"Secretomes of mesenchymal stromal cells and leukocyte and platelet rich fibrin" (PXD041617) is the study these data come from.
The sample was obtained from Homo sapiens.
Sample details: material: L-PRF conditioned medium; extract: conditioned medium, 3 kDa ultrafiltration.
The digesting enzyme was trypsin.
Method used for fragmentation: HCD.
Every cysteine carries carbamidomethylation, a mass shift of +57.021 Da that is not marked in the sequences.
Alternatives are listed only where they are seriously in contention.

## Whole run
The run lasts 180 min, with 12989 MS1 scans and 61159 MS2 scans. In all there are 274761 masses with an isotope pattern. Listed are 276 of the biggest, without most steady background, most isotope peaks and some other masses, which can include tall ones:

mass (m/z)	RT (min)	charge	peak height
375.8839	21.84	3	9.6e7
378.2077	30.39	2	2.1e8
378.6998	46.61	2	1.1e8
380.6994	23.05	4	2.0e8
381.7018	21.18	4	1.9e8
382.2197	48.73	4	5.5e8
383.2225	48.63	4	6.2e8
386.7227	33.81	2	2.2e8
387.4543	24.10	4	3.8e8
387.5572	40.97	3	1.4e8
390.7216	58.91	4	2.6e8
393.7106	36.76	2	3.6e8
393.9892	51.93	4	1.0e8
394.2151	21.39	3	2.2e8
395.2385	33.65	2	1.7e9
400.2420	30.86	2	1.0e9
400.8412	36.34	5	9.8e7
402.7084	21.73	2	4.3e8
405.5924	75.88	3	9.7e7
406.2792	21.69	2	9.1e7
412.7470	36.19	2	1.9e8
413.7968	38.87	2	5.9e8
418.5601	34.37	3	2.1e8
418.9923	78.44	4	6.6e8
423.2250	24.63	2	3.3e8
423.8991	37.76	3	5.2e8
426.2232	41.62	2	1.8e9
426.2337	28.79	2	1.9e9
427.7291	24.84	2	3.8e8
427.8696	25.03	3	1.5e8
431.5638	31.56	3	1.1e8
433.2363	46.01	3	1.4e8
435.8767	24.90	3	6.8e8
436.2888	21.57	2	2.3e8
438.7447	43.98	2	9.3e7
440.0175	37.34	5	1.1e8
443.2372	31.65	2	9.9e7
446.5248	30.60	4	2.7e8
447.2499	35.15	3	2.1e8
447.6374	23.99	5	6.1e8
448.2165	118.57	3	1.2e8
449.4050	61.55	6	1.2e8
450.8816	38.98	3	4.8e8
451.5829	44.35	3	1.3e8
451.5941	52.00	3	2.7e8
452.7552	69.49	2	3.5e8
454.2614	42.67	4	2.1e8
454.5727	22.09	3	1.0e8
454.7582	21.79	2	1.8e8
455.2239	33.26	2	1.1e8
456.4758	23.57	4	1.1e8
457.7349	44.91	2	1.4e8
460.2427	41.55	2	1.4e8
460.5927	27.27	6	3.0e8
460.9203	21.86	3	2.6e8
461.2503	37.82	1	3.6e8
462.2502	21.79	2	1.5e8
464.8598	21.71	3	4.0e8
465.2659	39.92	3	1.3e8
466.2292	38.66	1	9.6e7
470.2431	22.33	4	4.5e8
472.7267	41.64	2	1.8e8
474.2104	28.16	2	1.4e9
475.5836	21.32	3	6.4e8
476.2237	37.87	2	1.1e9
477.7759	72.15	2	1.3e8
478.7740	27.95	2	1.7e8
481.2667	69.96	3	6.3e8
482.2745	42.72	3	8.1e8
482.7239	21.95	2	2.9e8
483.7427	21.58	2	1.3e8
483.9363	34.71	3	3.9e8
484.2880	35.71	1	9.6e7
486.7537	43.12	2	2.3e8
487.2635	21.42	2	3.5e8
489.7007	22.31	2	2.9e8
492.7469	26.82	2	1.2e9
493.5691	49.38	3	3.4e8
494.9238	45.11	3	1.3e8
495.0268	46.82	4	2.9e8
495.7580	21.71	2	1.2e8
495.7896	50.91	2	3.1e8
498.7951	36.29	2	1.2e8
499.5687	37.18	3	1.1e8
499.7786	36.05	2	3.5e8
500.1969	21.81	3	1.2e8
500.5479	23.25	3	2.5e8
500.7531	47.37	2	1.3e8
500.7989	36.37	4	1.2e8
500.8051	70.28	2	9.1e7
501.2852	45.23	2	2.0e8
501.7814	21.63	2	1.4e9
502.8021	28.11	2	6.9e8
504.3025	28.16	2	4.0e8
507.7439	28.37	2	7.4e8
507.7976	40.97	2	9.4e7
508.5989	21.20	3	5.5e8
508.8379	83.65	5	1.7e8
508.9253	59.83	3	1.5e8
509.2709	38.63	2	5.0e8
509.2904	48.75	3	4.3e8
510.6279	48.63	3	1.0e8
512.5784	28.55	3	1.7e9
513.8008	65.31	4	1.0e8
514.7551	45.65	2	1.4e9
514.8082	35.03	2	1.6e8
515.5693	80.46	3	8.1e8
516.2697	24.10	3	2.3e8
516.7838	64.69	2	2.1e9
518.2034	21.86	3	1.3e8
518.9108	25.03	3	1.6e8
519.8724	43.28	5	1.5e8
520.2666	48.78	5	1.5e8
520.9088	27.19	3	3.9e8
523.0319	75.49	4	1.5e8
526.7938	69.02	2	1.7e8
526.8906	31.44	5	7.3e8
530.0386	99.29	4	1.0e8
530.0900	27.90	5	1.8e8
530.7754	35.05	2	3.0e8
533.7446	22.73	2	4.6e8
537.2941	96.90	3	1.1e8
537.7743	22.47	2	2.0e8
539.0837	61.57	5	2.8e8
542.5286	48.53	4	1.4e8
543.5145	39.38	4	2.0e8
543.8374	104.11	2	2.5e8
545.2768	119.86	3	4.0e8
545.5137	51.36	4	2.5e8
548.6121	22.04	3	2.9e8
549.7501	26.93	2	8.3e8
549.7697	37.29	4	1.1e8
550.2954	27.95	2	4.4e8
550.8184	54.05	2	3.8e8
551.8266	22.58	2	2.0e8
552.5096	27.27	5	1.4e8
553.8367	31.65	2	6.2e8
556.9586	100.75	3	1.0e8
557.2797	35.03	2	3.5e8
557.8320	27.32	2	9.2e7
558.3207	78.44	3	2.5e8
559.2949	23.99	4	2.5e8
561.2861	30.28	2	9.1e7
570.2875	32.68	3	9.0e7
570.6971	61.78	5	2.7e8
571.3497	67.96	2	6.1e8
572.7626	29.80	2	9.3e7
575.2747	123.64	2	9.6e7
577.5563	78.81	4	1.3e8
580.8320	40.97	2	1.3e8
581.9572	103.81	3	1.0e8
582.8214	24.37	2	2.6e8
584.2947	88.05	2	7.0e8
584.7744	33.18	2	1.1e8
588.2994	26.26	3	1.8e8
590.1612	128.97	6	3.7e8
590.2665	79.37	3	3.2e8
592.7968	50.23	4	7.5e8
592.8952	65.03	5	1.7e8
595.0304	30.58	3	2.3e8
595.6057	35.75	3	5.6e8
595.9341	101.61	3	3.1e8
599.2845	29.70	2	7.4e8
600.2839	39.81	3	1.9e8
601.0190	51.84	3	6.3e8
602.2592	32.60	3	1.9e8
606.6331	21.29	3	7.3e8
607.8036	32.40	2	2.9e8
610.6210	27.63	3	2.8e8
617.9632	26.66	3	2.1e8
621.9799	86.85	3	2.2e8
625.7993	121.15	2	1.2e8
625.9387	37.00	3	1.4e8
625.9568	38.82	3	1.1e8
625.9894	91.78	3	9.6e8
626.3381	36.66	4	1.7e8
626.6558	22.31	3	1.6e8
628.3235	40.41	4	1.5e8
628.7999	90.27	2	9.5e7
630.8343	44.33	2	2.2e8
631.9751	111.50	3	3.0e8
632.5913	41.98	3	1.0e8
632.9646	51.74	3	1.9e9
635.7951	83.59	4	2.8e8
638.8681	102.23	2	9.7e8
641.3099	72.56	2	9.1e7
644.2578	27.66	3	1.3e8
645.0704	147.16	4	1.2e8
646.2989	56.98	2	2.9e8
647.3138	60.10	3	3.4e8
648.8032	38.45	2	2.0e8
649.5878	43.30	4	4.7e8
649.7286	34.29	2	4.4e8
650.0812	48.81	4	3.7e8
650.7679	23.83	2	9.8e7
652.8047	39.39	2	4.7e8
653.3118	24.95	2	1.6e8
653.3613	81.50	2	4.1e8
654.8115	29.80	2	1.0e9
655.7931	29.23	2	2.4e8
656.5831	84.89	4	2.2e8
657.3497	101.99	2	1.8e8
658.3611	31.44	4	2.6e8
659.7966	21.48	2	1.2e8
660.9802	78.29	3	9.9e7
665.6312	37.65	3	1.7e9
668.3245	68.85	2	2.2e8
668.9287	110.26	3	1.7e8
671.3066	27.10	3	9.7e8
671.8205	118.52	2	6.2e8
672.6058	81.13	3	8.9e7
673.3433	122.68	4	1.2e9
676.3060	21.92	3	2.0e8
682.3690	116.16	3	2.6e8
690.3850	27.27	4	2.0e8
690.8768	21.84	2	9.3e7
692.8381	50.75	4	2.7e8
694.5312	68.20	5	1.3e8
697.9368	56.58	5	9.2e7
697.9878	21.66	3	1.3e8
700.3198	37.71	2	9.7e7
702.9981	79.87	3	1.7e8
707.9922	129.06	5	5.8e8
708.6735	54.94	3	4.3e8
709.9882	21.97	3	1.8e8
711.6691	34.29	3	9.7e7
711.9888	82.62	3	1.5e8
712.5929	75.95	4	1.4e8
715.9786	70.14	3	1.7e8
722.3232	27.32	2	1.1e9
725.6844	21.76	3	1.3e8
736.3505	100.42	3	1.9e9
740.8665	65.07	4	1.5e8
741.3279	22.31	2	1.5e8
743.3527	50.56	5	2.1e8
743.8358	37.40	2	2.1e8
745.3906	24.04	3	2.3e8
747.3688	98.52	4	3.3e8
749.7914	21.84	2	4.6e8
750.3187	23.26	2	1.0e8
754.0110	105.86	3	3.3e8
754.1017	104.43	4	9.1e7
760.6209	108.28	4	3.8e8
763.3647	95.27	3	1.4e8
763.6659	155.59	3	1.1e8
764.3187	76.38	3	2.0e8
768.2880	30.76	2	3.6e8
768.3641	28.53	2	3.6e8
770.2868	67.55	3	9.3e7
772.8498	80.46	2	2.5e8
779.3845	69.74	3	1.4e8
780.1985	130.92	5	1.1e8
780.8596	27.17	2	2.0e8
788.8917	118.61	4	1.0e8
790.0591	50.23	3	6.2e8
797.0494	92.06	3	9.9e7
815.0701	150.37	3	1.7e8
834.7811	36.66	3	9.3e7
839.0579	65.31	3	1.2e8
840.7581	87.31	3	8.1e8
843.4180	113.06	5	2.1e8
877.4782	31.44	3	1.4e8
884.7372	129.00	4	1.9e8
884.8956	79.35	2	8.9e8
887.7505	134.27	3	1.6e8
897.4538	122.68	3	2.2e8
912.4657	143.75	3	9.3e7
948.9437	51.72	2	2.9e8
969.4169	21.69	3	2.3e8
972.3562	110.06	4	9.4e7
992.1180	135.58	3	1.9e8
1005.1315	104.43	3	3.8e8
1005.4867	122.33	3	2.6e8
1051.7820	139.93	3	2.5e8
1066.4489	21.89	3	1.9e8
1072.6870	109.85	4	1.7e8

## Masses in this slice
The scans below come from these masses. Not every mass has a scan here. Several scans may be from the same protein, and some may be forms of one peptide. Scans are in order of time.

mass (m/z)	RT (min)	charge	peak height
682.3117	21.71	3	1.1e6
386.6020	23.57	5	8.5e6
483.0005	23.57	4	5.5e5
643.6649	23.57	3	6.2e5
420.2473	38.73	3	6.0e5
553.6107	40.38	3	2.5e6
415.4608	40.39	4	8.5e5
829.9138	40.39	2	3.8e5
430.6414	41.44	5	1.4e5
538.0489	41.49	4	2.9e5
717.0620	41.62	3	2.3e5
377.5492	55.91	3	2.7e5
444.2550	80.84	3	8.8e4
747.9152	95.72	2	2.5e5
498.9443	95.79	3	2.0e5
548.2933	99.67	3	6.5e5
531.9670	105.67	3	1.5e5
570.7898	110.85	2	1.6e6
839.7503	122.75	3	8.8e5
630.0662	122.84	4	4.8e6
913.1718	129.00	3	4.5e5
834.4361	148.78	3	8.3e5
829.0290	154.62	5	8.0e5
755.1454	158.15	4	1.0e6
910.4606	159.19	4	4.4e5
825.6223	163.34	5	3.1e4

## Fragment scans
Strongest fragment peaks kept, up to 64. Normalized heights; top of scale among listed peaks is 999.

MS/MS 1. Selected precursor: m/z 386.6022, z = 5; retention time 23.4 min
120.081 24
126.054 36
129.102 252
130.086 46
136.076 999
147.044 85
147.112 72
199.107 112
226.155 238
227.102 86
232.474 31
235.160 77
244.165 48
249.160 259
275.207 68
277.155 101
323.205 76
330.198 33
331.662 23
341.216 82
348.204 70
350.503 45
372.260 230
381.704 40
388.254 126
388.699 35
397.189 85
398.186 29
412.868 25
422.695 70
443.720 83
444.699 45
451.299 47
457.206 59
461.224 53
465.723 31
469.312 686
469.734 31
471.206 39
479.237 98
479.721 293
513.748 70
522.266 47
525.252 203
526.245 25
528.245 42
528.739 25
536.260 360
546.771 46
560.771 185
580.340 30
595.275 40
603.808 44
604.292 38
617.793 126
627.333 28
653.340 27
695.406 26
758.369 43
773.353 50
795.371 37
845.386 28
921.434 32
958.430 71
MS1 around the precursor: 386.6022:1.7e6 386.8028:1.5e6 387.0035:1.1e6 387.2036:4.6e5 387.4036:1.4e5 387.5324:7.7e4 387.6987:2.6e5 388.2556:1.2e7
Putative peptide: YLYGRHMQANPEPPKK [almost certain]
From: Ras suppressor protein 1 (RSU1, Q15404)
Interpreted peaks: 147.112 [y_1] | 275.207 [y_2] | 372.260 [y_3] | 469.312 [y_4] | 235.160 [y_4^2] | 695.406 [y_6] | 348.204 [y_6^2] | 232.474 [y_6^3] | 277.155 [b_2] | 653.340 [b_5] | 921.434 [b_7] | 461.224 [b_7^2] | 525.252 [b_8^2] | 350.503 [b_8^3] | 560.771 [b_9^2] | 617.793 [b_10^2] | 129.102 [y_1-H2O] | 130.086 [y_1-NH3] | 451.299 [y_4-H2O] | 580.340 [y_5-H2O] | 249.160 [a_2] | 199.107 [PE-CO internal] | 226.155 [PK internal] | 227.102 [PE internal] | 323.205 [PPK internal] | 136.076 [imm(Y)]

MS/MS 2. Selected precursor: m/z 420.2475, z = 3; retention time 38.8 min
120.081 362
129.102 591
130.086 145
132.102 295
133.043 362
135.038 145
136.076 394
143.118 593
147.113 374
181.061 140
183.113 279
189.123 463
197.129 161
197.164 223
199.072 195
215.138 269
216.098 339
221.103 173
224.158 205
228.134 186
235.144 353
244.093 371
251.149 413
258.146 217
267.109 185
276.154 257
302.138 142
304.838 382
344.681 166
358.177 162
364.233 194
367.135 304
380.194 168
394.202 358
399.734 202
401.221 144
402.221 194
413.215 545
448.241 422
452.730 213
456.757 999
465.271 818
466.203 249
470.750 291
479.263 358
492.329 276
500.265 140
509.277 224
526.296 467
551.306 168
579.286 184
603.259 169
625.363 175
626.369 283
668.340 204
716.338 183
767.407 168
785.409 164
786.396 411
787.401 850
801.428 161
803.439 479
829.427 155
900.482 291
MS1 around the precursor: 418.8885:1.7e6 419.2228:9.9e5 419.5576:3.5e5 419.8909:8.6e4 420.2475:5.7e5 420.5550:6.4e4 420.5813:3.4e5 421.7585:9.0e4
Putative peptide: KILHVDNHIGI [almost certain]
From: Proteasome subunit alpha type-1 (PSMA1, P25786)
Interpreted peaks: 132.102 [y_1] | 189.123 [y_2] | 668.340 [y_6] | 767.407 [y_7] | 452.730 [y_8^2] | 509.277 [y_9^2] | 492.329 [b_4] | 479.263 [b_8^2] | 500.265 [y_9-H2O^2] | 803.439 [b_7-NH3] | 402.221 [b_7-NH3^2] | 470.750 [b_8-NH3^2]

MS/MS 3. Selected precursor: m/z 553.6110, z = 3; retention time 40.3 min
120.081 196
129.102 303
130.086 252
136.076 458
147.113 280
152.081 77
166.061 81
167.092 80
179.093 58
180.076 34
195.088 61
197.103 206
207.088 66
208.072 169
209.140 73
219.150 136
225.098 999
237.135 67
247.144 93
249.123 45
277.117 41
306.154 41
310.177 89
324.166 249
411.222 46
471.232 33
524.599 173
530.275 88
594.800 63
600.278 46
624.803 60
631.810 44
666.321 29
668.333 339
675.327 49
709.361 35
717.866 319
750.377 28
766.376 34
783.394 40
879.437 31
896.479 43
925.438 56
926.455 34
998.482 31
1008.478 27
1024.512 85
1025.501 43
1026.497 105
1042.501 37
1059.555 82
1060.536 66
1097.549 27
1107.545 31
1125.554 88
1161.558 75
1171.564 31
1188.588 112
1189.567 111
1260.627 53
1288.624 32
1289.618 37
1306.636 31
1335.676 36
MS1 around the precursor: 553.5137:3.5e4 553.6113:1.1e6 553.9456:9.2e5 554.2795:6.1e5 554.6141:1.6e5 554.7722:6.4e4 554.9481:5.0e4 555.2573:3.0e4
Putative peptide: SHVFEYIRSETYK [almost certain]
From: Ras suppressor protein 1 (RSU1, Q15404)
Interpreted peaks: 147.113 [y_1] | 310.177 [y_2] | 411.222 [y_3] | 783.394 [y_6] | 896.479 [y_7] | 1059.555 [y_8] | 530.275 [y_8^2] | 1188.588 [y_9] | 594.800 [y_9^2] | 668.333 [y_10^2] | 717.866 [y_11^2] | 524.599 [y_12^3] | 225.098 [b_2] | 324.166 [b_3] | 471.232 [b_4] | 600.278 [b_5] | 624.803 [b_10^2] | 675.327 [b_11^2] | 129.102 [y_1-H2O] | 130.086 [y_1-NH3] | 766.376 [y_6-NH3] | 1171.564 [y_9-NH3] | 709.361 [y_11-NH3^2] | 207.088 [b_2-H2O] | 306.154 [b_3-H2O] | 666.321 [b_11-H2O^2] | 197.103 [a_2] | 209.140 [HV-CO internal] | 219.150 [VF-CO internal] | 237.135 [HV internal] | 247.144 [VF internal] | 249.123 [FE-CO internal] | 277.117 [FE internal] | 120.081 [imm(F)] | 136.076 [imm(Y)]

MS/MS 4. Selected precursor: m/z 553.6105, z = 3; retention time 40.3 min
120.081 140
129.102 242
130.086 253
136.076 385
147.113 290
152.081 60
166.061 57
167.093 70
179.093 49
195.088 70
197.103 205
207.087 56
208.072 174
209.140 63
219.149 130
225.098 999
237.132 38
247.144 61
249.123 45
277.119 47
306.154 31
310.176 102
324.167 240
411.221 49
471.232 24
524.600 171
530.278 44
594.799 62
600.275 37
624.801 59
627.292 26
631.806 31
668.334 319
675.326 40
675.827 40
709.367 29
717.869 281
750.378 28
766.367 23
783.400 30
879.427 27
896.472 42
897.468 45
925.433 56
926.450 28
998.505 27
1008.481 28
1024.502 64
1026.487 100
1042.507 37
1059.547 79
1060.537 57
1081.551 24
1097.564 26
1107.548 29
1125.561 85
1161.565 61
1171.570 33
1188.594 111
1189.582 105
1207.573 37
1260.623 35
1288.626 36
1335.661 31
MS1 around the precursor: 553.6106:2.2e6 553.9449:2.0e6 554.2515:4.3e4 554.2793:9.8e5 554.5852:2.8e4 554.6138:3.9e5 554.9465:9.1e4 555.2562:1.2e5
Same precursor as scan 3 and at about the same time. Shared peaks include scan 3's y_7, y_8, y_8^2, y_9, y_9^2, y_10^2, y_11^2 and y_12^3.
Putative peptide: SHVFEYIRSETYK [almost certain]
From: Ras suppressor protein 1 (RSU1, Q15404)
Interpreted peaks: 147.113 [y_1] | 310.176 [y_2] | 411.221 [y_3] | 627.292 [y_5] | 783.400 [y_6] | 896.472 [y_7] | 1059.547 [y_8] | 530.278 [y_8^2] | 1188.594 [y_9] | 594.799 [y_9^2] | 1335.661 [y_10] | 668.334 [y_10^2] | 717.869 [y_11^2] | 524.600 [y_12^3] | 225.098 [b_2] | 324.167 [b_3] | 471.232 [b_4] | 600.275 [b_5] | 624.801 [b_10^2] | 675.326 [b_11^2] | 129.102 [y_1-H2O] | 130.086 [y_1-NH3] | 766.367 [y_6-NH3] | 1042.507 [y_8-NH3] | 1171.570 [y_9-NH3] | 207.087 [b_2-H2O] | 306.154 [b_3-H2O] | 197.103 [a_2] | 219.149 [VF-CO internal] | 247.144 [VF internal] | 249.123 [FE-CO internal] | 277.119 [FE internal] | 120.081 [imm(F)] | 136.076 [imm(Y)] | 675.827 [b_11^2 isotope] | 897.468 [y_7 isotope]

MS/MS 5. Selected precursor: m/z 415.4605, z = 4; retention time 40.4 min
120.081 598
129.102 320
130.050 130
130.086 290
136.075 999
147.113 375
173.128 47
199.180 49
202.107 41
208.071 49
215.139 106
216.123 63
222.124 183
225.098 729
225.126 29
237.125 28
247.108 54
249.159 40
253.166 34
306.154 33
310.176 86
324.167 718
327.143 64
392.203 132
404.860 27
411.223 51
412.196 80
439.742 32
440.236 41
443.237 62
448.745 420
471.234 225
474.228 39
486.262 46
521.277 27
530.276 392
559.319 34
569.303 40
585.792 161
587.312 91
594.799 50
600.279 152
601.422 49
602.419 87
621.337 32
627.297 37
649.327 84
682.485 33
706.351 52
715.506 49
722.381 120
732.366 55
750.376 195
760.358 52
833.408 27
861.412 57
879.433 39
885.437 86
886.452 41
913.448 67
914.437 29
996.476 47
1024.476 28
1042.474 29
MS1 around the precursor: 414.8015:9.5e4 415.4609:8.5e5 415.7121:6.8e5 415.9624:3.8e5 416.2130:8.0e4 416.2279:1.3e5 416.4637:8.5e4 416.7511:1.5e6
Same neutral mass as scan 3, in a different charge state and at about the same time. Shared peaks include that scan's b_3, b_4, b_5, y_1, y_2, y_3, y_8^2 and y_9^2.
Putative peptide: SHVFEYIRSETYK [almost certain]
From: Ras suppressor protein 1 (RSU1, Q15404)
Interpreted peaks: 147.113 [y_1] | 310.176 [y_2] | 411.223 [y_3] | 627.297 [y_5] | 392.203 [y_6^2] | 448.745 [y_7^2] | 530.276 [y_8^2] | 594.799 [y_9^2] | 225.098 [b_2] | 324.167 [b_3] | 471.234 [b_4] | 600.279 [b_5] | 129.102 [y_1-H2O] | 130.086 [y_1-NH3] | 439.742 [y_7-H2O^2] | 440.236 [y_7-NH3^2] | 521.277 [y_8-H2O^2] | 585.792 [y_9-H2O^2] | 306.154 [b_3-H2O] | 443.237 [a_4] | 474.228 [RSET internal] | 120.081 [imm(F)] | 136.075 [imm(Y)]

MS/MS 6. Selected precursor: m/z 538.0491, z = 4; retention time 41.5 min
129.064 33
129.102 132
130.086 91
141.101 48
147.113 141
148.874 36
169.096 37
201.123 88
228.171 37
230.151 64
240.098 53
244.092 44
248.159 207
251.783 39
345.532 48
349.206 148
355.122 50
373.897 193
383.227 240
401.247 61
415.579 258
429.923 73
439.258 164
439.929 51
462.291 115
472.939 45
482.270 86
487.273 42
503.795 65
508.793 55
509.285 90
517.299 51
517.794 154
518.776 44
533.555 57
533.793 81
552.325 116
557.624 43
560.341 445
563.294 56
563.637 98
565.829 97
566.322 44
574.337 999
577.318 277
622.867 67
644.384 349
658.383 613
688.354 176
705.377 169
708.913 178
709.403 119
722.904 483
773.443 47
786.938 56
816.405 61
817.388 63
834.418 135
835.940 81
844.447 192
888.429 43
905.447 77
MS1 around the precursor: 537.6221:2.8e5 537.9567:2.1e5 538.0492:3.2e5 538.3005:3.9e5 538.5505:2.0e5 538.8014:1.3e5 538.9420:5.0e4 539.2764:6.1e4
Putative peptide: HGLRALRETLPAEQDLTTK [almost certain]
From: Proteasome subunit alpha type-1 (PSMA1, P25786)
Interpreted peaks: 147.113 [y_1] | 248.159 [y_2] | 349.206 [y_3] | 462.291 [y_4] | 577.318 [y_5] | 705.377 [y_6] | 834.418 [y_7] | 905.447 [y_8] | 517.794 [b_9^2] | 345.532 [b_9^3] | 574.337 [b_10^2] | 383.227 [b_10^3] | 622.867 [b_11^2] | 415.579 [b_11^3] | 658.383 [b_12^2] | 439.258 [b_12^3] | 722.904 [b_13^2] | 482.270 [b_13^3] | 786.938 [b_14^2] | 844.447 [b_15^2] | 563.294 [b_15^3] | 129.102 [y_1-H2O] | 130.086 [y_1-NH3] | 230.151 [y_2-H2O] | 688.354 [y_6-NH3] | 816.405 [y_7-H2O] | 817.388 [y_7-NH3] | 888.429 [y_8-NH3] | 517.299 [b_5-H2O] | 508.793 [b_9-H2O^2] | 509.285 [b_9-NH3^2] | 565.829 [b_10-NH3^2] | 835.940 [b_15-NH3^2] | 533.793 [prec-NH3^4] | 141.101 [PA-CO internal] | 169.096 [PA internal] | 244.092 [QD internal]

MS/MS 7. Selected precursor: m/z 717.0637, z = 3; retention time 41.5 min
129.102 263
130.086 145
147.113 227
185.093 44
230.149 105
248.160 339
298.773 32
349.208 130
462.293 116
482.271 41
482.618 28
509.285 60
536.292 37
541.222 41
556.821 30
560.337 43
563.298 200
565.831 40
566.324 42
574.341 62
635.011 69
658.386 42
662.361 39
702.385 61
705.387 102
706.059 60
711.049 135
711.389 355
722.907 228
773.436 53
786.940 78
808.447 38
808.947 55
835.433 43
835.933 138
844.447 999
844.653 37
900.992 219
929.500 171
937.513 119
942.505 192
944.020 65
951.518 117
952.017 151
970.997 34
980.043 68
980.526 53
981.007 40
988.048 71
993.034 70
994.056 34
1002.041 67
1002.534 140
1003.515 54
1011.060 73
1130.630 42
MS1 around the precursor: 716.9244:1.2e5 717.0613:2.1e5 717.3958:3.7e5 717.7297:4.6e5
The same neutral mass as scan 6, at another charge and at about the same time. Recurring here: scan 6's b_13^2, b_14^2, b_15^2, y_1, y_2, y_3, y_4 and y_6.
Putative peptide: HGLRALRETLPAEQDLTTK [highly likely]
From: Proteasome subunit alpha type-1 (PSMA1, P25786)
Interpreted peaks: 147.113 [y_1] | 248.160 [y_2] | 349.208 [y_3] | 462.293 [y_4] | 705.387 [y_6] | 574.341 [b_10^2] | 658.386 [b_12^2] | 722.907 [b_13^2] | 786.940 [b_14^2] | 844.447 [b_15^2] | 900.992 [b_16^2] | 951.518 [b_17^2] | 1002.041 [b_18^2] | 129.102 [y_1-H2O] | 130.086 [y_1-NH3] | 230.149 [y_2-H2O] | 509.285 [b_9-NH3^2] | 565.831 [b_10-NH3^2] | 835.933 [b_15-NH3^2] | 942.505 [b_17-H2O^2] | 993.034 [b_18-H2O^2] | 711.389 [prec-NH3^3] | 952.017 [b_17^2 isotope] | 1002.534 [b_18^2 isotope]

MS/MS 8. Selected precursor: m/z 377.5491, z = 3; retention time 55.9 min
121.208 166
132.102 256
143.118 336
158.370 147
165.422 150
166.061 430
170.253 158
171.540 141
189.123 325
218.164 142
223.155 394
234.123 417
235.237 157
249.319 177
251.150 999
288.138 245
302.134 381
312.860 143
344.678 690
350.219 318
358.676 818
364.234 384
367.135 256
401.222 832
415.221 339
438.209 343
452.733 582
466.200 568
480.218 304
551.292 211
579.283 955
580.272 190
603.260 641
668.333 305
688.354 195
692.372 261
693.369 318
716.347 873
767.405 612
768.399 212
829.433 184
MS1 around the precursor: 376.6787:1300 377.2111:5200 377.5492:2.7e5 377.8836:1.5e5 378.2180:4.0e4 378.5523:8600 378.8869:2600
Compared with scan 2, the neutral mass is about 128.10 Da lighter. The peaks in common include scan 2's y_1, y_2, y_6, y_7 and y_8^2. Shifted by that mass, divided by the ion's charge: that scan's b_4 to 364.234 (b_3 here), b_8^2 to 415.221 (b_7^2 here).
Putative peptide: ILHVDNHIGI [almost certain]
From: Proteasome subunit alpha type-1 (PSMA1, P25786)
Interpreted peaks: 132.102 [y_1] | 189.123 [y_2] | 668.333 [y_6] | 767.405 [y_7] | 452.733 [y_8^2] | 364.234 [b_3] | 692.372 [b_6] | 829.433 [b_7] | 415.221 [b_7^2] | 350.219 [LHV internal] | 367.135 [DNH internal] | 480.218 [DNHI internal]

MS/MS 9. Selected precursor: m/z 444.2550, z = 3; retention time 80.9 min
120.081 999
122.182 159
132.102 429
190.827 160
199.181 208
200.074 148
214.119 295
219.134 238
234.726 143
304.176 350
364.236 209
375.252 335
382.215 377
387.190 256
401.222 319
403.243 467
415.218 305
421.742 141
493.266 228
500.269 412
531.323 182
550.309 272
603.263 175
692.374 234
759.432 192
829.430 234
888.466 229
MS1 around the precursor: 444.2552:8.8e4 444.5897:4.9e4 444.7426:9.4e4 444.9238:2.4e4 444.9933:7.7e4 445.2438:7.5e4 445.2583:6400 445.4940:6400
Against scan 8, the neutral mass is about 200.12 Da heavier. The peaks in common include that scan's b_3, b_6, b_7, b_7^2 and y_1.
Putative peptide: ILHVDNHIGISI [almost certain]
From: Proteasome subunit alpha type-1 (PSMA1, P25786)
Interpreted peaks: 132.102 [y_1] | 219.134 [y_2] | 364.236 [b_3] | 692.374 [b_6] | 829.430 [b_7] | 415.218 [b_7^2] | 500.269 [b_9^2] | 199.181 [a_2]

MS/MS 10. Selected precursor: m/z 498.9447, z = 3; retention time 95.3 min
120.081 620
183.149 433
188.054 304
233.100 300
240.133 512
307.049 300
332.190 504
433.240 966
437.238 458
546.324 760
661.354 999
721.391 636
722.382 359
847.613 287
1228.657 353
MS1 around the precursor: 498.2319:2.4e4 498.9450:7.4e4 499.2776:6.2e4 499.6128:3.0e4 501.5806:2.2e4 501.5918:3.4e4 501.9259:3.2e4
Putative peptide: LPPELGNLDLTGQK [highly likely]
From: Ras suppressor protein 1 (RSU1, Q15404)
Interpreted peaks: 332.190 [y_3] | 433.240 [y_4] | 546.324 [y_5] | 661.354 [y_6] | 437.238 [b_4] | 721.391 [b_7] | 183.149 [a_2]

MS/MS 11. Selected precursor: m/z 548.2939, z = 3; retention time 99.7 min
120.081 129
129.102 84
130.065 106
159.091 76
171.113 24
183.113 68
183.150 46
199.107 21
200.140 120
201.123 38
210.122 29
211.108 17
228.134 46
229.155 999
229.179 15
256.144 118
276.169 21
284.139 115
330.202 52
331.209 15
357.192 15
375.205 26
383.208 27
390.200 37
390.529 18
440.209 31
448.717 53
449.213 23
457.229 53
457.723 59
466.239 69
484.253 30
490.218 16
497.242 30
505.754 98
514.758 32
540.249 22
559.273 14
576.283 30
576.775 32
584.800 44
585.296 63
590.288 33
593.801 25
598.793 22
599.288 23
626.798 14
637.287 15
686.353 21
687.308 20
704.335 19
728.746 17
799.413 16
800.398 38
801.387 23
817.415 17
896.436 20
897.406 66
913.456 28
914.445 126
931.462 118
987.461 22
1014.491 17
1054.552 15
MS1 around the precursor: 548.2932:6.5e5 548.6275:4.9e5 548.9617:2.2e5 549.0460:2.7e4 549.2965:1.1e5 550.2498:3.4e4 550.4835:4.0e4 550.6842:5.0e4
Putative peptide: QVFKAENNPWVTPI [almost certain]
From: Ras suppressor protein 1 (RSU1, Q15404)
Interpreted peaks: 229.155 [y_2] | 330.202 [y_3] | 228.134 [b_2] | 375.205 [b_3] | 817.415 [b_7] | 931.462 [b_8] | 466.239 [b_8^2] | 514.758 [b_9^2] | 210.122 [b_2-H2O] | 211.108 [b_2-NH3] | 357.192 [b_3-H2O] | 686.353 [b_6-NH3] | 799.413 [b_7-H2O] | 800.398 [b_7-NH3] | 913.456 [b_8-H2O] | 914.445 [b_8-NH3] | 457.229 [b_8-H2O^2] | 457.723 [b_8-NH3^2] | 505.754 [b_9-H2O^2] | 598.793 [b_10-H2O^2] | 599.288 [b_10-NH3^2] | 200.140 [a_2] | 171.113 [TP-CO internal] | 183.113 [VT-H2O internal] | 199.107 [TP internal] | 201.123 [VT internal] | 256.144 [PW-CO internal] | 276.169 [FK internal] | 284.139 [PW internal] | 383.208 [PWV internal] | 484.253 [PWVT internal] | 120.081 [imm(F)] | 159.091 [imm(W)]

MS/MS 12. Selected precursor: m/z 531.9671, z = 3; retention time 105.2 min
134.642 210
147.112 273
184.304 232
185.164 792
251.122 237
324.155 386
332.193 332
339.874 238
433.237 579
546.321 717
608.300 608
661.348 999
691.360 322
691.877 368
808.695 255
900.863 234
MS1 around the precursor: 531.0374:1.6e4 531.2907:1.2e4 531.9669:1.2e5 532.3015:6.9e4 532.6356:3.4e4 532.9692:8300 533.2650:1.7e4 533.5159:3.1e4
Relative to scan 10, the neutral mass is about 99.07 Da heavier. Recurring here: that scan's y_3, y_4, y_5 and y_6.
Putative peptide: VLPPELGNLDLTGQK [highly likely]
From: Ras suppressor protein 1 (RSU1, Q15404)
Interpreted peaks: 147.112 [y_1] | 332.193 [y_3] | 433.237 [y_4] | 546.321 [y_5] | 661.348 [y_6] | 691.360 [y_13^2] | 185.164 [a_2] | 324.155 [PPE internal] | 608.300 [PPELGN internal]

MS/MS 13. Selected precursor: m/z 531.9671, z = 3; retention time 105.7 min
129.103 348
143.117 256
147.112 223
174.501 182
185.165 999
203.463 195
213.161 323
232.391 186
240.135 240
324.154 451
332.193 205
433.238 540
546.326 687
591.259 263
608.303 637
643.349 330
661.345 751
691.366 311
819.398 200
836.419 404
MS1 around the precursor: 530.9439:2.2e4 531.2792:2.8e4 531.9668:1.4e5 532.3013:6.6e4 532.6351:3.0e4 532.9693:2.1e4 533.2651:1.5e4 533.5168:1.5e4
The same precursor as scan 12. Shared peaks include scan 12's y_1, y_3, y_4, y_5, y_6 and y_13^2.
Putative peptide: VLPPELGNLDLTGQK [highly likely]
From: Ras suppressor protein 1 (RSU1, Q15404)
Interpreted peaks: 147.112 [y_1] | 332.193 [y_3] | 433.238 [y_4] | 546.326 [y_5] | 661.345 [y_6] | 691.366 [y_13^2] | 213.161 [b_2] | 129.103 [y_1-H2O] | 643.349 [y_6-H2O] | 185.165 [a_2] | 324.154 [PPE internal] | 608.303 [PPELGN internal]

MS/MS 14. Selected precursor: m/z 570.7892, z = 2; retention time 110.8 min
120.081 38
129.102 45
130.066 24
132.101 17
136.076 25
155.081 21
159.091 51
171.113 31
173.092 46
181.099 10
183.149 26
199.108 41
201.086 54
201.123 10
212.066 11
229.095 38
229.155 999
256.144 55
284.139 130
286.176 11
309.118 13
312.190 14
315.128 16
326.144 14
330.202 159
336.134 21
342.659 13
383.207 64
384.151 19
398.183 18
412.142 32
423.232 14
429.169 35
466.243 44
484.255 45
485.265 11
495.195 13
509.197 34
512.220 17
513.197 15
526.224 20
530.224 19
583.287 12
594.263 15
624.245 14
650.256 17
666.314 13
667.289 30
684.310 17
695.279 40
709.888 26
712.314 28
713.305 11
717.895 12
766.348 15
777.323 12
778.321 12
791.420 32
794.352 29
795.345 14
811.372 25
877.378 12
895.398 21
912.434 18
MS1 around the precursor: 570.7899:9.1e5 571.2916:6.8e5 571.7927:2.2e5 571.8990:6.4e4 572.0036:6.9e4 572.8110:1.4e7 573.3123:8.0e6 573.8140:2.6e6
Compared with scan 11, this peptide measures about 502.30 Da lighter. Shared peaks include scan 11's y_2 and y_3. Shifted by that mass: that scan's b_7 to 315.128 (b_3 here), b_8 to 429.169 (b_4 here).
Putative peptide: AENNPWVTPI [almost certain]
From: Ras suppressor protein 1 (RSU1, Q15404)
Interpreted peaks: 132.101 [y_1] | 229.155 [y_2] | 330.202 [y_3] | 201.086 [b_2] | 315.128 [b_3] | 429.169 [b_4] | 526.224 [b_5] | 712.314 [b_6] | 811.372 [b_7] | 912.434 [b_8] | 312.190 [y_3-H2O] | 412.142 [b_4-NH3] | 509.197 [b_5-NH3] | 695.279 [b_6-NH3] | 794.352 [b_7-NH3] | 895.398 [b_8-NH3] | 173.092 [a_2] | 684.310 [a_6] | 171.113 [TP-CO internal] | 181.099 [TP-H2O internal] | 199.108 [TP internal] | 201.123 [VT internal] | 256.144 [PW-CO internal] | 284.139 [PW internal] | 326.144 [NNP internal] | 383.207 [PWV internal] | 398.183 [NPW internal] | 484.255 [PWVT internal] | 159.091 [imm(W)]

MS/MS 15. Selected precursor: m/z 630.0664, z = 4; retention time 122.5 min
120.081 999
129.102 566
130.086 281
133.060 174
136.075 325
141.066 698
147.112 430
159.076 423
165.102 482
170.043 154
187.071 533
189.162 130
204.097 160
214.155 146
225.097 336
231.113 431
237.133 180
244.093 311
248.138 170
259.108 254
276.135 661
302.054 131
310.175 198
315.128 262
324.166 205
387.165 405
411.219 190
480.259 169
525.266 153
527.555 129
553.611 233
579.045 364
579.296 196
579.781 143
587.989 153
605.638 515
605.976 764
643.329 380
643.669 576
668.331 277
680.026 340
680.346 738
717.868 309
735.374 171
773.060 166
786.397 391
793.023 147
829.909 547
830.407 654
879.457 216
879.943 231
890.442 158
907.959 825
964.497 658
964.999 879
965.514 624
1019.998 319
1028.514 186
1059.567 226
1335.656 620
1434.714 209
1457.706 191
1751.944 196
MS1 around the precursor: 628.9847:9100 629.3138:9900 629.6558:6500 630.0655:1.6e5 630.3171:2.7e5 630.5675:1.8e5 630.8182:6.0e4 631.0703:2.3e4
Relative to scan 5, this peptide measures about 858.42 Da heavier. Shared peaks include scan 5's y_1, y_2 and y_3.
Putative peptide: ADQFQLGVSHVFEYIRSETYK [almost certain]
From: Ras suppressor protein 1 (RSU1, Q15404)
Interpreted peaks: 147.112 [y_1] | 310.175 [y_2] | 411.219 [y_3] | 1059.567 [y_8] | 1335.656 [y_10] | 668.331 [y_10^2] | 1434.714 [y_11] | 717.868 [y_11^2] | 786.397 [y_12^2] | 829.909 [y_13^2] | 553.611 [y_13^3] | 879.457 [y_14^2] | 907.959 [y_15^2] | 605.638 [y_15^3] | 964.497 [y_16^2] | 643.329 [y_16^3] | 1028.514 [y_17^2] | 187.071 [b_2] | 315.128 [b_3] | 129.102 [y_1-H2O] | 130.086 [y_1-NH3] | 1019.998 [y_17-NH3^2] | 159.076 [a_2] | 225.097 [SH internal] | 237.133 [HV internal] | 244.093 [DQ internal] | 248.138 [QF-CO internal] | 276.135 [QF internal] | 324.166 [VSH internal] | 120.081 [imm(F)] | 136.075 [imm(Y)] | 605.976 [y_15^3 isotope] | 643.669 [y_16^3 isotope] | 830.407 [y_13^2 isotope] | 964.999 [y_16^2 isotope]

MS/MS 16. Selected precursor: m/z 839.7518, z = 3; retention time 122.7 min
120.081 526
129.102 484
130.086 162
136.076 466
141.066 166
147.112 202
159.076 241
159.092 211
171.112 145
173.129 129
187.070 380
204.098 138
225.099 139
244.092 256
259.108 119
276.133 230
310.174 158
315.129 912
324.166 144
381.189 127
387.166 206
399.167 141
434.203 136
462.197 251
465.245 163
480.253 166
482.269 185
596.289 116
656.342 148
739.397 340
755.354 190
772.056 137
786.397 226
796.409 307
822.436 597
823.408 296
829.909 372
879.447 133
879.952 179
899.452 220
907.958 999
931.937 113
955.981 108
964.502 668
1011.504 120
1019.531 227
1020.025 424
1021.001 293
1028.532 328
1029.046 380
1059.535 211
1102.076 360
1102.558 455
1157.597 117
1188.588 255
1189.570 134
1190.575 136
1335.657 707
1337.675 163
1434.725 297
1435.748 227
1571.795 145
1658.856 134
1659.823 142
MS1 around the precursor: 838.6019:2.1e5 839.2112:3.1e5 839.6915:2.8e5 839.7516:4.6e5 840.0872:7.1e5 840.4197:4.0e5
Same neutral mass as scan 15, in a different charge state and at about the same time. Shared peaks include that scan's y_10, y_11, y_12^2, y_13^2, y_14^2, y_15^2, y_16^2 and y_17^2.
Putative peptide: ADQFQLGVSHVFEYIRSETYK [almost certain]
From: Ras suppressor protein 1 (RSU1, Q15404)
Interpreted peaks: 147.112 [y_1] | 310.174 [y_2] | 1059.535 [y_8] | 1188.588 [y_9] | 1335.657 [y_10] | 1434.725 [y_11] | 1571.795 [y_12] | 786.397 [y_12^2] | 829.909 [y_13^2] | 879.447 [y_14^2] | 907.958 [y_15^2] | 964.502 [y_16^2] | 1028.532 [y_17^2] | 1102.076 [y_18^2] | 187.070 [b_2] | 315.129 [b_3] | 462.197 [b_4] | 129.102 [y_1-H2O] | 130.086 [y_1-NH3] | 899.452 [y_15-NH3^2] | 955.981 [y_16-NH3^2] | 1019.531 [y_17-H2O^2] | 1020.025 [y_17-NH3^2] | 159.076 [a_2] | 434.203 [a_4] | 171.112 [LG internal] | 225.099 [SH internal] | 244.092 [DQ internal] | 276.133 [QF internal] | 324.166 [VSH internal] | 381.189 [GVSH internal] | 120.081 [imm(F)] | 136.076 [imm(Y)] | 879.952 [y_14^2 isotope]

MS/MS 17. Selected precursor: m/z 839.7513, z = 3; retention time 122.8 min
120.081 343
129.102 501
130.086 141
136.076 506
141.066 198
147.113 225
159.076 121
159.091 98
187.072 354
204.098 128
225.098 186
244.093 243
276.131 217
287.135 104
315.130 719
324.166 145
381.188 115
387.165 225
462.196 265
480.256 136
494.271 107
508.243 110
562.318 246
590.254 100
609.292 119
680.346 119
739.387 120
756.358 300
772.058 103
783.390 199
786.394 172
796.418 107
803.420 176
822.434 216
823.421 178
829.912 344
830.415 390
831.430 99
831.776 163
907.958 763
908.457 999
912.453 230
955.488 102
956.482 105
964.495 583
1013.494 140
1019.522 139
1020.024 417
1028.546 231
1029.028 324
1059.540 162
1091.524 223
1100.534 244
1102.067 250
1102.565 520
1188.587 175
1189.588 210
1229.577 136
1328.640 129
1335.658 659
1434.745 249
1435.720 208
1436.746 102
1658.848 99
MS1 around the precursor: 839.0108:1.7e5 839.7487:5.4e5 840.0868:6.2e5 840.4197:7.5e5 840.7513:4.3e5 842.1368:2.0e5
Same precursor as scan 16 and at about the same time. Shared peaks include that scan's y_10, y_11, y_12^2, y_13^2, y_15^2, y_16^2, y_17^2 and y_18^2.
Putative peptide: ADQFQLGVSHVFEYIRSETYK [almost certain]
From: Ras suppressor protein 1 (RSU1, Q15404)
Interpreted peaks: 147.113 [y_1] | 783.390 [y_6] | 1059.540 [y_8] | 1188.587 [y_9] | 1335.658 [y_10] | 1434.745 [y_11] | 786.394 [y_12^2] | 1658.848 [y_13] | 829.912 [y_13^2] | 907.958 [y_15^2] | 964.495 [y_16^2] | 1028.546 [y_17^2] | 1102.067 [y_18^2] | 187.072 [b_2] | 315.130 [b_3] | 462.196 [b_4] | 590.254 [b_5] | 129.102 [y_1-H2O] | 130.086 [y_1-NH3] | 609.292 [y_5-H2O] | 955.488 [y_16-H2O^2] | 1019.522 [y_17-H2O^2] | 1020.024 [y_17-NH3^2] | 159.076 [a_2] | 287.135 [a_3] | 225.098 [SH internal] | 244.093 [DQ internal] | 324.166 [VSH internal] | 381.188 [GVSH internal] | 120.081 [imm(F)] | 136.076 [imm(Y)] | 830.415 [y_13^2 isotope] | 908.457 [y_15^2 isotope] | 1102.565 [y_18^2 isotope] | 1189.588 [y_9 isotope]

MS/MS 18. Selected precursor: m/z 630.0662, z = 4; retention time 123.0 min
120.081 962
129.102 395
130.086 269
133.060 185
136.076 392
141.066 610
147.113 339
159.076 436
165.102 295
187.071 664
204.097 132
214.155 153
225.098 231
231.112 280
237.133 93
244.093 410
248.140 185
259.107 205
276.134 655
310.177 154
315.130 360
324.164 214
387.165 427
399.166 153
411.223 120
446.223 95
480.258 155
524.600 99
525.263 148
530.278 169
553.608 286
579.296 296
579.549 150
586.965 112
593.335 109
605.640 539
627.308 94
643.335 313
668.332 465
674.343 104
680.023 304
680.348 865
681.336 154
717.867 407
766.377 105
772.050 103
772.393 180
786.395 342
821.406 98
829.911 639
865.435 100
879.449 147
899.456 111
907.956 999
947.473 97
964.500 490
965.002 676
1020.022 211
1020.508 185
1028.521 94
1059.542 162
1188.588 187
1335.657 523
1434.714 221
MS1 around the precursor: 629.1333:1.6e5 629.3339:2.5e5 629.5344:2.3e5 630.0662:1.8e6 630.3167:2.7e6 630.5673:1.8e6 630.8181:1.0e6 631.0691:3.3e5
The same precursor as scan 15. The peaks in common include that scan's y_13^2, y_13^3, y_14^2, y_15^2, y_15^3, y_16^2, y_16^3 and y_17^2.
Putative peptide: ADQFQLGVSHVFEYIRSETYK [almost certain]
From: Ras suppressor protein 1 (RSU1, Q15404)
Interpreted peaks: 147.113 [y_1] | 310.177 [y_2] | 411.223 [y_3] | 1059.542 [y_8] | 530.278 [y_8^2] | 1188.588 [y_9] | 1335.657 [y_10] | 668.332 [y_10^2] | 1434.714 [y_11] | 717.867 [y_11^2] | 786.395 [y_12^2] | 524.600 [y_12^3] | 829.911 [y_13^2] | 553.608 [y_13^3] | 879.449 [y_14^2] | 907.956 [y_15^2] | 605.640 [y_15^3] | 964.500 [y_16^2] | 643.335 [y_16^3] | 1028.521 [y_17^2] | 187.071 [b_2] | 315.130 [b_3] | 129.102 [y_1-H2O] | 130.086 [y_1-NH3] | 766.377 [y_6-NH3] | 821.406 [y_13-NH3^2] | 1020.022 [y_17-NH3^2] | 159.076 [a_2] | 225.098 [SH internal] | 237.133 [HV internal] | 244.093 [DQ internal] | 248.140 [QF-CO internal] | 276.134 [QF internal] | 324.164 [VSH internal] | 120.081 [imm(F)] | 136.076 [imm(Y)] | 965.002 [y_16^2 isotope]

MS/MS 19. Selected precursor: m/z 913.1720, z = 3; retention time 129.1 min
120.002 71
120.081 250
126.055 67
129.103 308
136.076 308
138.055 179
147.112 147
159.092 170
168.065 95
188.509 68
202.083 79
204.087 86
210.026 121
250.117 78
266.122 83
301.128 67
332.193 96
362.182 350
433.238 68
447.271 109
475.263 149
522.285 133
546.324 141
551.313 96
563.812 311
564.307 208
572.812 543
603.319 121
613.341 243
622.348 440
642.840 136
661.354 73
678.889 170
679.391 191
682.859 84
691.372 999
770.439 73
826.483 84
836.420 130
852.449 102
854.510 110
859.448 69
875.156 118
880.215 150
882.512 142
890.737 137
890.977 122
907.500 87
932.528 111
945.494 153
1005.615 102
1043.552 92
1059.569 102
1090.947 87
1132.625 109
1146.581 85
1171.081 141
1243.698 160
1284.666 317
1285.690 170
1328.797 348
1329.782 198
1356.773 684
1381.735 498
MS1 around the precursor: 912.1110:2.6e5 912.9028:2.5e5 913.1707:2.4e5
Relative to scan 12, the neutral mass is about 1143.61 Da heavier. Recurring here: scan 12's y_1, y_3, y_4, y_5, y_6 and y_13^2.
Putative peptide: (pyro)-ELHIQGNRLTVLPPELGNLDLTGQK [more likely than not]
From: Ras suppressor protein 1 (RSU1, Q15404), if the peptide is right
Interpreted peaks: 147.112 [y_1] | 332.193 [y_3] | 433.238 [y_4] | 546.324 [y_5] | 661.354 [y_6] | 945.494 [y_9] | 1284.666 [y_12] | 642.840 [y_12^2] | 1381.735 [y_13] | 691.372 [y_13^2] | 362.182 [b_3] | 475.263 [b_4] | 603.319 [b_5] | 522.285 [b_9^2] | 572.812 [b_10^2] | 1243.698 [b_11] | 622.348 [b_11^2] | 1356.773 [b_12] | 678.889 [b_12^2] | 129.103 [y_1-H2O] | 682.859 [y_13-NH3^2] | 1059.569 [y_20-NH3^2] | 563.812 [b_10-H2O^2] | 564.307 [b_10-NH3^2] | 613.341 [b_11-H2O^2] | 447.271 [a_4] | 907.500 [prec-NH3^3] | 679.391 [b_12^2 isotope]

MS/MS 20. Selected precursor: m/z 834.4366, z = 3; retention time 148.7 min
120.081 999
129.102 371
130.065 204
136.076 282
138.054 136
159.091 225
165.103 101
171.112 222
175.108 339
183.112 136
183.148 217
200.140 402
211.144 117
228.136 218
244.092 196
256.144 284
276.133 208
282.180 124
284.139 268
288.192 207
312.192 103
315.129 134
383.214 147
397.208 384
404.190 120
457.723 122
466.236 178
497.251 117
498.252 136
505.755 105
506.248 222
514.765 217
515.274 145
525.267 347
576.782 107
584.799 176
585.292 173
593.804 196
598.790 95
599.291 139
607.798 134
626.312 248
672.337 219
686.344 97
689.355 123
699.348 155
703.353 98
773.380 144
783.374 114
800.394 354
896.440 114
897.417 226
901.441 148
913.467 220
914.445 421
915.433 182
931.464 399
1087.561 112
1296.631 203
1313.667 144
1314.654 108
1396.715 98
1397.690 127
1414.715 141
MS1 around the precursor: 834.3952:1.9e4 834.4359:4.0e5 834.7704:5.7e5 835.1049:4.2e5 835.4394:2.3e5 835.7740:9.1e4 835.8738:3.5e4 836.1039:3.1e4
Compared with scan 11, the neutral mass is about 858.43 Da heavier. Recurring here: scan 11's b_2, b_8, b_8^2 and b_9^2.
Putative peptide: QVFKAENNPWVTPIADQFQLGV [highly likely]
From: Ras suppressor protein 1 (RSU1, Q15404)
Interpreted peaks: 175.108 [y_2] | 288.192 [y_3] | 228.136 [b_2] | 931.464 [b_8] | 466.236 [b_8^2] | 514.765 [b_9^2] | 607.798 [b_10^2] | 1313.667 [b_11] | 1414.715 [b_12] | 800.394 [b_7-NH3] | 914.445 [b_8-NH3] | 457.723 [b_8-NH3^2] | 505.755 [b_9-H2O^2] | 506.248 [b_9-NH3^2] | 598.790 [b_10-H2O^2] | 599.291 [b_10-NH3^2] | 1296.631 [b_11-NH3] | 1396.715 [b_12-H2O] | 1397.690 [b_12-NH3] | 699.348 [b_12-NH3^2] | 200.140 [a_2] | 171.112 [LG internal] | 183.148 [PI-CO internal] | 211.144 [PI internal] | 244.092 [EN internal] | 256.144 [PW-CO internal] | 276.133 [QF internal] | 282.180 [PIA internal] | 284.139 [PW internal] | 312.192 [TPI internal] | 315.129 [AEN internal] | 397.208 [PIAD internal] | 497.251 [NPWV internal] | 525.267 [PIADQ internal] | 672.337 [PIADQF internal] | 120.081 [imm(F)] | 159.091 [imm(W)]

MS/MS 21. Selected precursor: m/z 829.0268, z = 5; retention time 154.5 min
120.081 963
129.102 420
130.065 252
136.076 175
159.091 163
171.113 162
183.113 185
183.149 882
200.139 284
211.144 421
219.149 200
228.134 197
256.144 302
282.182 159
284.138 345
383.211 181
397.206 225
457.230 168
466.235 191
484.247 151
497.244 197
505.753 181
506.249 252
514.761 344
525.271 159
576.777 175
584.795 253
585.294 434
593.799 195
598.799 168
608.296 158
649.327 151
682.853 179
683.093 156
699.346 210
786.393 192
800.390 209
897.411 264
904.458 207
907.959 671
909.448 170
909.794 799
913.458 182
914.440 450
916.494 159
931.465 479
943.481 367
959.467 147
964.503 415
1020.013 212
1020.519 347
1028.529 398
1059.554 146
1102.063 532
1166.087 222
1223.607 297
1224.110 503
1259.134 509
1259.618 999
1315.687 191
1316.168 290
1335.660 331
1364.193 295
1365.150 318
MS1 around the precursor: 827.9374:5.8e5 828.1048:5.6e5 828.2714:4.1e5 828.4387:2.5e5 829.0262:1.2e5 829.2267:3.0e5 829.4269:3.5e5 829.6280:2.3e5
Against scan 15, the neutral mass is about 1623.86 Da heavier. Recurring here: scan 15's y_8, y_10, y_12^2, y_15^2 and y_16^2.
Putative peptide: QVFKAENNPWVTPIADQFQLGVSHVFEYIRSETYK [highly likely]
From: Ras suppressor protein 1 (RSU1, Q15404)
Interpreted peaks: 1059.554 [y_8] | 1335.660 [y_10] | 786.393 [y_12^2] | 907.959 [y_15^2] | 964.503 [y_16^2] | 1102.063 [y_18^2] | 1166.087 [y_19^2] | 1223.607 [y_20^2] | 1259.134 [y_21^2] | 1364.193 [y_23^2] | 909.794 [y_23^3] | 943.481 [y_24^3] | 228.134 [b_2] | 931.465 [b_8] | 466.235 [b_8^2] | 514.761 [b_9^2] | 129.102 [y_1-H2O] | 1020.013 [y_17-NH3^2] | 800.390 [b_7-NH3] | 913.458 [b_8-H2O] | 914.440 [b_8-NH3] | 457.230 [b_8-H2O^2] | 505.753 [b_9-H2O^2] | 506.249 [b_9-NH3^2] | 598.799 [b_10-H2O^2] | 699.346 [b_12-NH3^2] | 200.139 [a_2] | 171.113 [LG internal] | 183.149 [PI-CO internal] | 211.144 [PI internal] | 256.144 [PW-CO internal] | 282.182 [PIA internal] | 284.138 [PW internal] | 383.211 [PWV internal] | 397.206 [PIAD internal] | 525.271 [PIADQ internal] | 120.081 [imm(F)] | 136.076 [imm(Y)] | 159.091 [imm(W)] | 1020.519 [y_17-NH3^2 isotope] | 1224.110 [y_20^2 isotope]

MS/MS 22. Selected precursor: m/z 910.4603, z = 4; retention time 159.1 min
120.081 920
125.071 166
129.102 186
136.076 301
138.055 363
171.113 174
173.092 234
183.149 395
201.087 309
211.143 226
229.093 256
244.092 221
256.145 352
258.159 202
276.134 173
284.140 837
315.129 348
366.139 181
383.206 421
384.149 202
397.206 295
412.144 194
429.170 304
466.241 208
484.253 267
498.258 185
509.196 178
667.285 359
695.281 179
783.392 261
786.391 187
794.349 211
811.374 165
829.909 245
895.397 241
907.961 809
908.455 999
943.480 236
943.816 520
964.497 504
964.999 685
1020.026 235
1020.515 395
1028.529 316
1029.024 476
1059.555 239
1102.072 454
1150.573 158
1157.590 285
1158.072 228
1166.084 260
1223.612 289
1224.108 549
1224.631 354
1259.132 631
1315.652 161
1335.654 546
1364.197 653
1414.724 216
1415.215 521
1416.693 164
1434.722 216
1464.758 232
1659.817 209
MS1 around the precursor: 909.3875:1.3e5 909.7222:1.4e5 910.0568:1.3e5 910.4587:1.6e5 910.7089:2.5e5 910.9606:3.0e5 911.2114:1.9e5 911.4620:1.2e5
Relative to scan 21, this peptide measures about 502.29 Da lighter. Shared peaks include scan 21's y_15^2, y_16^2, y_18^2, y_19^2, y_20^2, y_21^2, y_23^2 and y_24^3. Moved by the same mass: that scan's b_8 to 429.170 (b_4 here).
Putative peptide: AENNPWVTPIADQFQLGVSHVFEYIRSETYK [highly likely]
From: Ras suppressor protein 1 (RSU1, Q15404)
Interpreted peaks: 783.392 [y_6] | 1059.555 [y_8] | 1335.654 [y_10] | 1434.722 [y_11] | 786.391 [y_12^2] | 829.909 [y_13^2] | 907.961 [y_15^2] | 964.497 [y_16^2] | 1028.529 [y_17^2] | 1102.072 [y_18^2] | 1166.084 [y_19^2] | 1223.612 [y_20^2] | 1259.132 [y_21^2] | 1315.652 [y_22^2] | 1364.197 [y_23^2] | 1414.724 [y_24^2] | 943.480 [y_24^3] | 201.087 [b_2] | 315.129 [b_3] | 429.170 [b_4] | 811.374 [b_7] | 129.102 [y_1-H2O] | 1416.693 [y_11-H2O] | 1020.026 [y_17-NH3^2] | 1157.590 [y_19-NH3^2] | 412.144 [b_4-NH3] | 509.196 [b_5-NH3] | 695.281 [b_6-NH3] | 794.349 [b_7-NH3] | 895.397 [b_8-NH3] | 173.092 [a_2] | 171.113 [LG internal] | 183.149 [PI-CO internal] | 211.143 [PI internal] | 229.093 [NN internal] | 244.092 [EN internal] | 256.145 [PW-CO internal] | 276.134 [QF internal] | 284.140 [PW internal] | 383.206 [PWV internal] | 397.206 [PIAD internal] | 484.253 [PWVT internal] | 120.081 [imm(F)] | 136.076 [imm(Y)] | 943.816 [y_24^3 isotope] | 964.999 [y_16^2 isotope] | 1029.024 [y_17^2 isotope] | 1224.108 [y_20^2 isotope] | 1415.215 [y_24^2 isotope]

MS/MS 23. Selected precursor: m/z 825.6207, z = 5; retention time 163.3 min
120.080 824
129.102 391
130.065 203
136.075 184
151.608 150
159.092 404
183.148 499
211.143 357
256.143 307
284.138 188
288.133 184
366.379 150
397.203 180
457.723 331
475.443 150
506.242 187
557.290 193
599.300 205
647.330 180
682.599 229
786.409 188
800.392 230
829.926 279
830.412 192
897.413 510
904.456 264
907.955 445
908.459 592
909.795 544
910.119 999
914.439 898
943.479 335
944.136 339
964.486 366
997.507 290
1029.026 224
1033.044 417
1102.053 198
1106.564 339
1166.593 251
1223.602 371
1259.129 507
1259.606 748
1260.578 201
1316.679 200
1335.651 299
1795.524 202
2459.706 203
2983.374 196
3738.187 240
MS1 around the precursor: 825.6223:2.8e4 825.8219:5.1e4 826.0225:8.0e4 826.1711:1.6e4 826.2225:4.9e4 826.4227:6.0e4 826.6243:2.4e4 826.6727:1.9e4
Relative to scan 21, this peptide measures about 17.03 Da lighter. The peaks in common include scan 21's y_12^2, y_15^2, y_16^2, y_18^2, y_20^2, y_21^2, y_23^3 and y_24^3. Shifted by that mass, divided by the ion's charge: that scan's b_8 to 914.439, b_8^2 to 457.723, b_9^2 to 506.242.
Putative peptide: (pyro)-QVFKAENNPWVTPIADQFQLGVSHVFEYIRSETYK [highly likely]
From: Ras suppressor protein 1 (RSU1, Q15404)
Interpreted peaks: 1335.651 [y_10] | 786.409 [y_12^2] | 829.926 [y_13^2] | 907.955 [y_15^2] | 964.486 [y_16^2] | 1102.053 [y_18^2] | 1223.602 [y_20^2] | 1259.129 [y_21^2] | 909.795 [y_23^3] | 943.479 [y_24^3] | 800.392 [b_7] | 914.439 [b_8] | 457.723 [b_8^2] | 506.242 [b_9^2] | 1166.593 [b_30^3] | 129.102 [y_1-H2O] | 897.413 [b_8-NH3] | 183.148 [PI-CO internal] | 211.143 [PI internal] | 256.143 [PW-CO internal] | 284.138 [PW internal] | 120.080 [imm(F)] | 136.075 [imm(Y)] | 159.092 [imm(W)] | 908.459 [y_15^2 isotope]

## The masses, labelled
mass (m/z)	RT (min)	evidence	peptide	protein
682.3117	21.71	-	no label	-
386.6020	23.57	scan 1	YLYGRHMQANPEPPKK	RSU1
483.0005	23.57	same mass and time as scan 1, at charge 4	YLYGRHMQANPEPPKK	RSU1
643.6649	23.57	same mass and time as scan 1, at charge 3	YLYGRHMQANPEPPKK	RSU1
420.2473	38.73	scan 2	KILHVDNHIGI	PSMA1
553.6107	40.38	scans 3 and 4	SHVFEYIRSETYK	RSU1
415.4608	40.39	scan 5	SHVFEYIRSETYK	RSU1
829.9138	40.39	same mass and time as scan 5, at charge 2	SHVFEYIRSETYK	RSU1
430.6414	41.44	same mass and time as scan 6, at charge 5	HGLRALRETLPAEQDLTTK	PSMA1
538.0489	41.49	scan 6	HGLRALRETLPAEQDLTTK	PSMA1
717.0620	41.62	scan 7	HGLRALRETLPAEQDLTTK	PSMA1
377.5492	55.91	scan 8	ILHVDNHIGI	PSMA1
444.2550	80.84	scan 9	ILHVDNHIGISI	PSMA1
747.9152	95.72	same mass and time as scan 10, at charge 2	LPPELGNLDLTGQK	RSU1
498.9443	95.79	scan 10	LPPELGNLDLTGQK	RSU1
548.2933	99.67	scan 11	QVFKAENNPWVTPI	RSU1
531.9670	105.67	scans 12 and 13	VLPPELGNLDLTGQK	RSU1
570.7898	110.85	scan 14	AENNPWVTPI	RSU1
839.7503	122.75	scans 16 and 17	ADQFQLGVSHVFEYIRSETYK	RSU1
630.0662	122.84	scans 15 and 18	ADQFQLGVSHVFEYIRSETYK	RSU1
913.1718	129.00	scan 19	(pyro)-ELHIQGNRLTVLPPELGNLDLTGQK (uncertain)	RSU1, if the peptide is right
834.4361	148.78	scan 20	QVFKAENNPWVTPIADQFQLGV	RSU1
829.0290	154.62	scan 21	QVFKAENNPWVTPIADQFQLGVSHVFEYIRSETYK	RSU1
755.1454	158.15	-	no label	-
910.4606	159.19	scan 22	AENNPWVTPIADQFQLGVSHVFEYIRSETYK	RSU1
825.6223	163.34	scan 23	(pyro)-QVFKAENNPWVTPIADQFQLGVSHVFEYIRSETYK	RSU1

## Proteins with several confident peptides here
- Scans 1, 3, 4, 5, 10, 11, 12, 13, 14, 15, 16, 17, 18, 20, 21, 22 and 23: 10 peptides of Ras suppressor protein 1 (RSU1, Q15404). These scans cover residues 194-259 of its 277 residues. Scan 19 may belong here too.
- Scans 2, 6, 7, 8 and 9: 4 peptides of Proteasome subunit alpha type-1 (PSMA1, P25786). These scans cover residues 62-74 and 190-208 of its 263 residues.